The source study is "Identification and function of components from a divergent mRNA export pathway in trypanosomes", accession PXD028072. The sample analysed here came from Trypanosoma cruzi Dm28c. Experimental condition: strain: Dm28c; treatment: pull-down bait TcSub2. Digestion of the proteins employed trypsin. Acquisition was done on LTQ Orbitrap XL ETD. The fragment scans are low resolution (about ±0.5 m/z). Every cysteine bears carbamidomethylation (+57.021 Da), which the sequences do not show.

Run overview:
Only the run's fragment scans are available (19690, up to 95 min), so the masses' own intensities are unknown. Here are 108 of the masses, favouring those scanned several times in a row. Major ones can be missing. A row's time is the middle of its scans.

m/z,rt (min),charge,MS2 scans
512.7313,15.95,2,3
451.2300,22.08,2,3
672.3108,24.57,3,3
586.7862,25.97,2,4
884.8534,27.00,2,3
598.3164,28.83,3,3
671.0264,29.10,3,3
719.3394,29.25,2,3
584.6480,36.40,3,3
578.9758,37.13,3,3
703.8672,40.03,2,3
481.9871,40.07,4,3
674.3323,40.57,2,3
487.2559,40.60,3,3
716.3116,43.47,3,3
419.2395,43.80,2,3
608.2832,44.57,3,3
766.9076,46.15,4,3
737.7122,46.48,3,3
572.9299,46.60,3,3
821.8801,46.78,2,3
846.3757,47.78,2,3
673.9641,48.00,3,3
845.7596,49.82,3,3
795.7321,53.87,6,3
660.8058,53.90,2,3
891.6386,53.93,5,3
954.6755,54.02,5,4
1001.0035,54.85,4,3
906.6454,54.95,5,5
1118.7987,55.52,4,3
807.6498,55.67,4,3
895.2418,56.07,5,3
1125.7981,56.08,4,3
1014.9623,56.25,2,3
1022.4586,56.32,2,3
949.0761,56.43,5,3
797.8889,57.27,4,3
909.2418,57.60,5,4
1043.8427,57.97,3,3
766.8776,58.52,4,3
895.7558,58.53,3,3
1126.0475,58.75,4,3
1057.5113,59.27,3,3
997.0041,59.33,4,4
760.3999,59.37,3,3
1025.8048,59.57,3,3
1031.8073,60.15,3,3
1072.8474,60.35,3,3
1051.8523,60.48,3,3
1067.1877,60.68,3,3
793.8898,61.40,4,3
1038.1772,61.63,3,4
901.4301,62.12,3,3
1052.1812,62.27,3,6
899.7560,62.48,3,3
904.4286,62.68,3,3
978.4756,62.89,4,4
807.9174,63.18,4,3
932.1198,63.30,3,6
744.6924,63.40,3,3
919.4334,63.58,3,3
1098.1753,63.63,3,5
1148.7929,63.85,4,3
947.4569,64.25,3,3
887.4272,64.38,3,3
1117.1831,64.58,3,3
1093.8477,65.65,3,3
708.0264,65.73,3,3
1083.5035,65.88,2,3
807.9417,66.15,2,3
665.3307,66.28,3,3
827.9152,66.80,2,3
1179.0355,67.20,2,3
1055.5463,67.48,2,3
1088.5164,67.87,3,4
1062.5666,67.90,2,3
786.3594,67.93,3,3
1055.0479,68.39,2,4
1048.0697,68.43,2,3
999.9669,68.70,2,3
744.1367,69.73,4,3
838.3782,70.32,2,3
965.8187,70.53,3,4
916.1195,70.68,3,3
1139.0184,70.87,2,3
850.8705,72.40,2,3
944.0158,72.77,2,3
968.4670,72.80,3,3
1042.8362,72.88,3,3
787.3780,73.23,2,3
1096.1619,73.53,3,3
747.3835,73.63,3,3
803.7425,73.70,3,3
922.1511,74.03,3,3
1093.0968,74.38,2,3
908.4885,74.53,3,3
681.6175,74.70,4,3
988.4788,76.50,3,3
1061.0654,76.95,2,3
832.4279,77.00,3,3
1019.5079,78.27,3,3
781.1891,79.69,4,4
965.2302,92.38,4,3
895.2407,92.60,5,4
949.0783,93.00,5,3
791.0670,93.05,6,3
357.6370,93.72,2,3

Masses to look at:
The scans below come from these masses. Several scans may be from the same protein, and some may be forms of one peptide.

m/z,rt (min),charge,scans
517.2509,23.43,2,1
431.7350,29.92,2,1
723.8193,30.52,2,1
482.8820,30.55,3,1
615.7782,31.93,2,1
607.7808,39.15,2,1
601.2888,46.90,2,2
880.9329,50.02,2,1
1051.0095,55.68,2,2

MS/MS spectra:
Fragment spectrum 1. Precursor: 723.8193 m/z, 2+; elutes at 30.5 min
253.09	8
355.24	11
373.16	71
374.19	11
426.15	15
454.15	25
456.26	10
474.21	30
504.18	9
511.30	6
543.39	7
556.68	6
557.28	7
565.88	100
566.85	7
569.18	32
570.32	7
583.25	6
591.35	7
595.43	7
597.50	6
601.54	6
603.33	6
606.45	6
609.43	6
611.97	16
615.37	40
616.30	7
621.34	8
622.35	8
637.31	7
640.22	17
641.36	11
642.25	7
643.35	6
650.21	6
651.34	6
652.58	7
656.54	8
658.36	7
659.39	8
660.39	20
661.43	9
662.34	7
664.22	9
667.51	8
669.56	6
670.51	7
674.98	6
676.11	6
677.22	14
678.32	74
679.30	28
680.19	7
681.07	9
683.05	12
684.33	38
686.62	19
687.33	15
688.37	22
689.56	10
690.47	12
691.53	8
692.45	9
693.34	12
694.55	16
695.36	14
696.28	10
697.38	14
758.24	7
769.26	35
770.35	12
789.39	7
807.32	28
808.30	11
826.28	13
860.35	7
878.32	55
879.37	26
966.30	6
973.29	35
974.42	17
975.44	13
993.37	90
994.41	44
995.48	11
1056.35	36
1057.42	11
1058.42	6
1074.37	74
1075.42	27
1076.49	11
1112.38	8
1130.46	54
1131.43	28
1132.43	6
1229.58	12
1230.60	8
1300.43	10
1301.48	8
Peak identities: 565.88 [y10²⁺], 993.37 [y9], 678.32 [y6], 1074.37 [b10], 373.16 [y3], 878.32 [y8], 1130.46 [y10], 994.41 [y9+i], 615.37 [y11²⁺], 1056.35 [b10-H2O], 769.26 [b7], 973.29 [b9], 569.18 [b5], 474.21 [y4], 1131.43 [y10+i], 679.30 [y6+i], 807.32 [y7], 1075.42 [b10+i], 879.37 [y8+i], 454.15 [b4], 974.42 [b9+i], 640.22 [b6], 426.15 [a4], 826.28 [b8], 1229.58 [y11], 770.35 [b7+i], 374.19 [y3+i], 1057.42 [b10-H2O+i], 1300.43 [b12], 1230.60 [y11+i], 621.34 [y5], 1112.38 [y10-H2O], 1301.48 [b12+i], 570.32 [b5+i], 860.35 [y8-H2O], 789.39 [y7-H2O], 603.33 [y5-H2O]
Likeliest peptide: GCVHDAEGFTPEK
Conf.: firm, 99%
Protein: Glutamate dehydrogenase (C4B63_57g131, O61083)

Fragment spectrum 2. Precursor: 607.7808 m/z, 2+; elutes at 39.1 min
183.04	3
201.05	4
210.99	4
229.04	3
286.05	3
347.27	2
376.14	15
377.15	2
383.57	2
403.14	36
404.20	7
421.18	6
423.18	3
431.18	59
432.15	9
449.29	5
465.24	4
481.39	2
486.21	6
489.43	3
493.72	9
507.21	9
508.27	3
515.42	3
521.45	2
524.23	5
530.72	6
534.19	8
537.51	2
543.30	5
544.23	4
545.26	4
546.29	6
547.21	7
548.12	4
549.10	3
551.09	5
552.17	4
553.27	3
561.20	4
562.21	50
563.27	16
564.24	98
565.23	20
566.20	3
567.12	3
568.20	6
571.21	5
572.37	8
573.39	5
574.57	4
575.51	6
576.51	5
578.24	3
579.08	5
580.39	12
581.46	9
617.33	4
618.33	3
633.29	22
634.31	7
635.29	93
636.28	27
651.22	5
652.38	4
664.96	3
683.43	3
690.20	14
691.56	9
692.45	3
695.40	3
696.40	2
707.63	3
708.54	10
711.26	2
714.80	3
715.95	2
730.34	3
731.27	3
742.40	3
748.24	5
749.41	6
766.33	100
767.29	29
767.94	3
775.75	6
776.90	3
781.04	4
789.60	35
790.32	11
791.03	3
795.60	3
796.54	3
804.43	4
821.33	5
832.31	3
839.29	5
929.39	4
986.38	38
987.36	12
Peak identities: 766.33 [y7], 564.24 [y5], 635.29 [y6], 431.18 [b4-H2O], 562.21 [b5-H2O], 986.38 [y9], 767.29 [y7+i], 636.28 [y6+i], 633.29 [b6-H2O], 565.23 [y5+i], 563.27 [b5-H2O+i], 376.14 [y3], 690.20 [b7-H2O], 987.36 [y9+i], 432.15 [b4-H2O+i], 493.72 [y9²⁺], 507.21 [y4], 534.19 [y10-H2O²⁺], 634.31 [b6-H2O+i], 547.21 [y5-NH3], 546.29 [y5-H2O], 421.18 [a4], 839.29 [b8], 651.22 [b6], 821.33 [b8-H2O], 201.05 [a2], 210.99 [b2-H2O], 929.39 [y8], 229.04 [b2], 508.27 [y4+i], 286.05 [b3], 377.15 [y3+i]
Likeliest peptide: EVGYMAGMTQK
Conf.: firm, 99%
Protein: Glutamate dehydrogenase (C4B63_57g131, O61083)

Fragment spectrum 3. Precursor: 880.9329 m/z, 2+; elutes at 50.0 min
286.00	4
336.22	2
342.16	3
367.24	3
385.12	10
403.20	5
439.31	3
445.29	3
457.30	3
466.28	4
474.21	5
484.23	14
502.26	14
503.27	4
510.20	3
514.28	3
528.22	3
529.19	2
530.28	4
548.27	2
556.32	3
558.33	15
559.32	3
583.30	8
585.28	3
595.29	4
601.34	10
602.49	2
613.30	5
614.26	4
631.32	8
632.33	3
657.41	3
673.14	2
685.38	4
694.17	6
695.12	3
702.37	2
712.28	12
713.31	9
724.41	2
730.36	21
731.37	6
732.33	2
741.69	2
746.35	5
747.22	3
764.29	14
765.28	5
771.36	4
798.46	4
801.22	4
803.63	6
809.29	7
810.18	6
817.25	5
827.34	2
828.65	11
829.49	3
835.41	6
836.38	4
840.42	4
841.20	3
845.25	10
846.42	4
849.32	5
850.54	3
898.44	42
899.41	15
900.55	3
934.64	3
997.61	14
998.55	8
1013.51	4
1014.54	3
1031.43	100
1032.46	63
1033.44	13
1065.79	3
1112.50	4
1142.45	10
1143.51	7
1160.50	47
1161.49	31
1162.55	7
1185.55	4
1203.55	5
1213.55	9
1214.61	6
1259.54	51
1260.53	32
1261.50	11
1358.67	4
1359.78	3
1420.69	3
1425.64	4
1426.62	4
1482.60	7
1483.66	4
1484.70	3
Peak identities: 1031.43 [b10], 1032.46 [b10+i], 898.44 [y10], 730.36 [y8], 899.41 [y10+i], 558.33 [y6], 764.29 [b7], 997.61 [y11], 712.28 [y8-H2O], 845.25 [b8-H2O], 1213.55 [y13], 631.32 [b6-H2O], 998.55 [y11+i], 1482.60 [y16], 731.37 [y8+i], 1214.61 [y13+i], 835.41 [a8], 1203.55 [b12], 765.28 [b7+i], 746.35 [b7-H2O], 1112.50 [y12], 846.42 [b8-H2O+i], 530.28 [b5-H2O], 1013.51 [b10-H2O], 1185.55 [b12-H2O], 1426.62 [y15+i], 1483.66 [y16+i], 1425.64 [y15], 559.32 [y6+i], 445.29 [y5], 747.22 [b7-H2O+i], 632.33 [b6-H2O+i], 548.27 [b5], 336.22 [b3]
Likeliest peptide: (fo)-HIGPDTDVPAGDIGVGGR
Conf.: good, 85%
Not ruled out: another sequence or form (speculative, 15%)
Protein: Glutamate dehydrogenase (C4B63_57g131, O61083)

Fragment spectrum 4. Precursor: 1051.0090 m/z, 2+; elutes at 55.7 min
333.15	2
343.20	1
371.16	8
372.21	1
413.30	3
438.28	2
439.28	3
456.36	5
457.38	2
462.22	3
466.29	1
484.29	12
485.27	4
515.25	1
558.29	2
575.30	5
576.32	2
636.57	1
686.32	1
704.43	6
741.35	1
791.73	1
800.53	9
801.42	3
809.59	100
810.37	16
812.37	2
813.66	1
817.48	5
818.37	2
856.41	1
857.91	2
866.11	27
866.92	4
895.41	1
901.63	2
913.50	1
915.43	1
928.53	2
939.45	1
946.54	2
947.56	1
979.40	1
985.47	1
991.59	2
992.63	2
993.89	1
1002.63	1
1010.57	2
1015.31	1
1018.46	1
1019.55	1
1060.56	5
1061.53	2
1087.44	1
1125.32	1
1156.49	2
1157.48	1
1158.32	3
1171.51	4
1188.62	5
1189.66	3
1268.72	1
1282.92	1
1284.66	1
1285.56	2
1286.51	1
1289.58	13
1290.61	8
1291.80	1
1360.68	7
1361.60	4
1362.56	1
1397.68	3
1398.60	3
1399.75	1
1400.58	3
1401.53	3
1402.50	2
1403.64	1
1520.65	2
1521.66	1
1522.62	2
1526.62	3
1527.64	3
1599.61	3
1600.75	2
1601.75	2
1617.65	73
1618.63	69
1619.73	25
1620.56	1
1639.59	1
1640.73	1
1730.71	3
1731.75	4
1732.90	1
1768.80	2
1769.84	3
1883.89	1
Peak identities: 809.59 [y14²⁺], 1617.65 [y14], 1618.63 [y14+i], 866.11 [y15²⁺], 1289.58 [y11], 484.29 [b5], 800.53 [y14-H2O²⁺ or y7-NH3], 1290.61 [y11+i], 371.16 [b4], 1360.68 [y12], 704.43 [y6], 1060.56 [y9], 456.36 [a5], 817.48 [y7], 575.30 [y5], 1188.62 [y10], 485.27 [b5+i], 1361.60 [y12+i], 1171.51 [y10-NH3], 1527.64 [b14+i], 1526.62 [b14], 1398.60 [b13+i], 1189.66 [y10+i], 1397.68 [b13], 462.22 [y4], 1730.71 [y15], 901.63 [y16²⁺], 576.32 [y5+i], 946.54 [y8], 928.53 [y8-H2O], 1061.53 [y9+i], 818.37 [y7+i], 372.21 [b4+i], 947.56 [y8+i]
Likeliest peptide: ADIALPCATQNELELEDAK
Conf.: firm, 99%
Protein: Glutamate dehydrogenase (C4B63_57g131, O61083)

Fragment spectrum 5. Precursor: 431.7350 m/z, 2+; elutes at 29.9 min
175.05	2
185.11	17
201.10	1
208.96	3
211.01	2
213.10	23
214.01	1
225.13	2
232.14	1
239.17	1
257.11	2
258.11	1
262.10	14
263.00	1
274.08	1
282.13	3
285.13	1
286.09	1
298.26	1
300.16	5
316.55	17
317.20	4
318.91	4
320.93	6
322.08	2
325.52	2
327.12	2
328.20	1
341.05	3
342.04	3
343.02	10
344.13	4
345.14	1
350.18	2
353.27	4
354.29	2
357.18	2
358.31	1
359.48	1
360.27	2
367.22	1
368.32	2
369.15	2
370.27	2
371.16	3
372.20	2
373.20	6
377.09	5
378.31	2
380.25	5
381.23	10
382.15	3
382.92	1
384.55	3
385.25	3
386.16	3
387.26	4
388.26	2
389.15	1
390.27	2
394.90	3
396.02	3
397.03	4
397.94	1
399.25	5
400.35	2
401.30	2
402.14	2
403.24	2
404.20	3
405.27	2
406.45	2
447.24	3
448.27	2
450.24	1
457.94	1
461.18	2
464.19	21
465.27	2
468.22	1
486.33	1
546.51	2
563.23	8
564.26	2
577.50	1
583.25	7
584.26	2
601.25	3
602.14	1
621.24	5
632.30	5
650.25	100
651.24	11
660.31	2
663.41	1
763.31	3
Peak identities: 650.25 [y6], 213.10 [b2], 464.19 [y4], 316.55 [y6-H2O²⁺], 185.11 [a2], 262.10 [y2], 651.24 [y6+i], 381.23 [b4-H2O], 563.23 [y5], 583.25 [b6-H2O], 377.09 [y3], 399.25 [b4], 300.16 [b3], 632.30 [y6-H2O], 601.25 [b6], 447.24 [y4-NH3], 763.31 [y7], 465.27 [y4+i], 400.35 [b4+i], 584.26 [b6-H2O+i], 564.26 [y5+i], 602.14 [b6+i]
Likeliest peptide: VLSVSDSR
Conf.: firm, 99%
Protein: Glutamate dehydrogenase (C4B63_57g131, O61083)

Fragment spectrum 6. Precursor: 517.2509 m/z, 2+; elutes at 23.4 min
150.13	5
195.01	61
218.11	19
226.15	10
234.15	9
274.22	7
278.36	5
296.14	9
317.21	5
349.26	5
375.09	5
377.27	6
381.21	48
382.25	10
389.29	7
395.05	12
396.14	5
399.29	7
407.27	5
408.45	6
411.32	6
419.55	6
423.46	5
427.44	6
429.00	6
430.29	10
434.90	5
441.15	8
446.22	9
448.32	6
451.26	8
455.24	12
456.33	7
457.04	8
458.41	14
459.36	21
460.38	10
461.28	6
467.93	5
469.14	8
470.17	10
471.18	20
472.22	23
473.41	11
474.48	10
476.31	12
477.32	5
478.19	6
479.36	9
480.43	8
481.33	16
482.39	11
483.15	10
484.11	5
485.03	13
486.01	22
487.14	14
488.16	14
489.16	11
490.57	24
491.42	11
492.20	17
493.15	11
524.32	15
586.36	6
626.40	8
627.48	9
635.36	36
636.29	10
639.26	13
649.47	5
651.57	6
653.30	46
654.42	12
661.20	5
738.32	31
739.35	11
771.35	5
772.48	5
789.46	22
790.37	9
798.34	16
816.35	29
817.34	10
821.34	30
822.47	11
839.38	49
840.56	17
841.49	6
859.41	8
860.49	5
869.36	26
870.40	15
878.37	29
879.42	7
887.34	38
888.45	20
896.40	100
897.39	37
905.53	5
Peak identities: 896.40 [y8], 195.01 [b2], 839.38 [y7], 381.21 [y3], 653.30 [b6], 887.34 [b8], 897.39 [y8+i], 738.32 [y6], 816.35 [b7], 878.37 [y8-H2O], 869.36 [b8-H2O], 888.45 [b8+i], 218.11 [y2], 840.56 [y7+i], 492.20 [y4-H2O], 798.34 [b7-H2O], 870.40 [b8-H2O+i], 524.32 [b5], 639.26 [y5], 654.42 [b6+i], 739.35 [y6+i], 817.34 [b7+i], 382.25 [y3+i], 296.14 [b3]
Likeliest peptide: HGTVEEYAK
Conf.: firm, 99%
Protein: Glutamate dehydrogenase (C4B63_57g131, O61083)

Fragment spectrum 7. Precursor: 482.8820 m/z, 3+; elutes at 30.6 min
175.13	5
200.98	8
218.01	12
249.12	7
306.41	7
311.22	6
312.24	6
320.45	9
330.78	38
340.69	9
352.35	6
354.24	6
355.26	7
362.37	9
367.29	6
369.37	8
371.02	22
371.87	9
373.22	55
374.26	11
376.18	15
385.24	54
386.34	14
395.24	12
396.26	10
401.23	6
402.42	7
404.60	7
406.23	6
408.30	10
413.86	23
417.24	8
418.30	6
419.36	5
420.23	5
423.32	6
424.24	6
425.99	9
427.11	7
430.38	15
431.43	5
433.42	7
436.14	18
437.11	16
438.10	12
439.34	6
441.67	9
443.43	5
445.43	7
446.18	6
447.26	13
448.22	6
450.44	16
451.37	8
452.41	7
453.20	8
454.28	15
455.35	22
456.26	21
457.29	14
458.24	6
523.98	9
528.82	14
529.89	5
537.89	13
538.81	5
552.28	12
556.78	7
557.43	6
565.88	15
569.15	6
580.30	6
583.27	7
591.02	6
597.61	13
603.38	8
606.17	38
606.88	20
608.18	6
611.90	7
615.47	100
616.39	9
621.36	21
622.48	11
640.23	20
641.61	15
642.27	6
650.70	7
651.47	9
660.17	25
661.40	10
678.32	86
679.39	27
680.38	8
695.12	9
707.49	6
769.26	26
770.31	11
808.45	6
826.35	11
The same neutral mass as scan 1, at another charge and at about the same time. Recurring here: that scan's b6, b7, b8, y3, y5, y6, y10²⁺ and y11²⁺.
Peak identities: 615.47 [y11²⁺], 678.32 [y6], 373.22 [y3], 385.24 [b7²⁺], 330.78 [y6-H2O²⁺], 679.39 [y6+i], 769.26 [b7], 413.86 [b8²⁺], 621.36 [y5], 640.23 [b6], 436.14 [b4-H2O], 565.88 [y10²⁺], 454.28 [b4], 528.82 [b10-H2O²⁺], 537.89 [b10²⁺], 218.01 [b2], 374.26 [y3+i], 826.35 [b8], 770.31 [b7+i], 622.48 [y5+i], 569.15 [b5]
Likeliest peptide: GCVHDAEGFTPEK
Conf.: firm, 99%
Protein: Glutamate dehydrogenase (C4B63_57g131, O61083)

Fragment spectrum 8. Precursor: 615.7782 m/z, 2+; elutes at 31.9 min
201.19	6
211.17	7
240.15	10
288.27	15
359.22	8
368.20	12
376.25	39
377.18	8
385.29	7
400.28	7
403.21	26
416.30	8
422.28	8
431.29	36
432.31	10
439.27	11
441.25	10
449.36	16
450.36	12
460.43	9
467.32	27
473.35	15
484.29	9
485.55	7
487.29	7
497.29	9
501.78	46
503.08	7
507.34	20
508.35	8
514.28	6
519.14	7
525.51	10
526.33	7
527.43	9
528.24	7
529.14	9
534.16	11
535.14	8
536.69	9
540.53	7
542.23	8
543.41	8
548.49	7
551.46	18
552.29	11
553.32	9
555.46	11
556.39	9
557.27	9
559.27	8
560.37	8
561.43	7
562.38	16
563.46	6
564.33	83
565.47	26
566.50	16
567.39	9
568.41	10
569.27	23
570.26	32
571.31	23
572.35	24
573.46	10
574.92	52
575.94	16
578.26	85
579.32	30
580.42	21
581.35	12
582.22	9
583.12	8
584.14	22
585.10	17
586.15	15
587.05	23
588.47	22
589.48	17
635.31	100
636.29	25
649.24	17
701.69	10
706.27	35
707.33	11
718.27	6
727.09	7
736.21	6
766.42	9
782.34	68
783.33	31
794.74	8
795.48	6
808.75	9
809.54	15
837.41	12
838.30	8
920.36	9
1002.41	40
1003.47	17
Compared with scan 2, the neutral mass is about 15.99 Da heavier. The peaks in common include scan 2's y3, y4, y5 and y6. Moved by the same mass, divided by the ion's charge: that scan's y7 to 782.34, y9 to 1002.41, y9²⁺ to 501.78.
Peak identities: 635.31 [y6], 578.26 [b5-H2O], 564.33 [y5], 782.34 [y7], 501.78 [y9²⁺], 1002.41 [y9], 376.25 [y3], 431.29 [b4-H2O], 706.27 [b7-H2O], 783.33 [y7+i], 579.32 [b5-H2O+i], 565.47 [y5+i], 636.29 [y6+i], 507.34 [y4], 551.46 [y10²⁺], 1003.47 [y9+i], 649.24 [b6-H2O], 473.35 [y8²⁺], 707.33 [b7-H2O+i], 432.31 [b4-H2O+i], 377.18 [y3+i], 508.35 [y4+i], 359.22 [y3-NH3], 211.17 [b2-H2O], 201.19 [a2]
Likeliest peptide: EVGYM(ox)AGMTQK
Conf.: firm, 99%
Protein: Glutamate dehydrogenase (C4B63_57g131, O61083)

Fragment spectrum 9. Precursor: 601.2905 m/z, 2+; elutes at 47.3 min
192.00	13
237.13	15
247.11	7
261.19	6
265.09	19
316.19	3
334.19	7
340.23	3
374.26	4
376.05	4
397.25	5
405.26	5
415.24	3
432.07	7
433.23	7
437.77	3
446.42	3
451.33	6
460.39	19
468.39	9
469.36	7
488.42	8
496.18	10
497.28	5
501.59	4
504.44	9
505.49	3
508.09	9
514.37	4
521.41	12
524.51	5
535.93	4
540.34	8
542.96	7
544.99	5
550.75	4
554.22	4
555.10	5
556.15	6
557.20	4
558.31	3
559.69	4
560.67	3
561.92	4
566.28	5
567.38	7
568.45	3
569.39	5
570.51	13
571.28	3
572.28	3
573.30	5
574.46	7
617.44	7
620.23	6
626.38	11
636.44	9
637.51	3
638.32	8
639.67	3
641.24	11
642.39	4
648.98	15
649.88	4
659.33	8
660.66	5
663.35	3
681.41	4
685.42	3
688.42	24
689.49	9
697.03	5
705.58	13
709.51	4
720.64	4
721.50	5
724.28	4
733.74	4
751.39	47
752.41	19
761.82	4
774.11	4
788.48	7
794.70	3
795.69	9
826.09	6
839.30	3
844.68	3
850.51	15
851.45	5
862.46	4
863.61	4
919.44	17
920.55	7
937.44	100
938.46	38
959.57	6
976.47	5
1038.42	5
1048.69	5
Peak identities: 937.44 [y8], 751.39 [y6], 938.46 [y8+i], 460.39 [y8-H2O²⁺], 265.09 [b2], 752.41 [y6+i], 919.44 [y8-H2O], 850.51 [y7], 237.13 [a2], 521.41 [y4], 636.44 [y5], 504.44 [y4-NH3], 247.11 [b2-H2O], 334.19 [b3-H2O], 451.33 [b4], 261.19 [y2], 566.28 [b5], 851.45 [y7+i], 374.26 [y3], 681.41 [b6], 637.51 [y5+i], 663.35 [b6-H2O], 505.49 [y4-NH3+i]
Likeliest peptide: YTSVDDFINK
Conf.: firm, 99%
Protein: Glutamate dehydrogenase (C4B63_57g131, O61083)

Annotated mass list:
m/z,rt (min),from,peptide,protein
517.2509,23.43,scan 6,HGTVEEYAK,Glutamate dehydrogenase (O61083)
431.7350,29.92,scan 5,VLSVSDSR,Glutamate dehydrogenase (O61083)
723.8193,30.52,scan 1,GCVHDAEGFTPEK,Glutamate dehydrogenase (O61083)
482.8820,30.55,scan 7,GCVHDAEGFTPEK,Glutamate dehydrogenase (O61083)
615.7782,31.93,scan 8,EVGYM(ox)AGMTQK,Glutamate dehydrogenase (O61083)
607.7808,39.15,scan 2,EVGYMAGMTQK,Glutamate dehydrogenase (O61083)
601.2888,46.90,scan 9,YTSVDDFINK,Glutamate dehydrogenase (O61083)
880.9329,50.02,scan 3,(fo)-HIGPDTDVPAGDIGVGGR,Glutamate dehydrogenase (O61083)
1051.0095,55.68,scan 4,ADIALPCATQNELELEDAK,Glutamate dehydrogenase (O61083)

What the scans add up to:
- Scans 1, 2, 3, 4, 5, 6, 7, 8 and 9: 7 peptides of Glutamate dehydrogenase (C4B63_57g131, O61083). These scans cover residues 3-12, 157-185, 258-278, 290-298 and 315-333 of its 447 residues.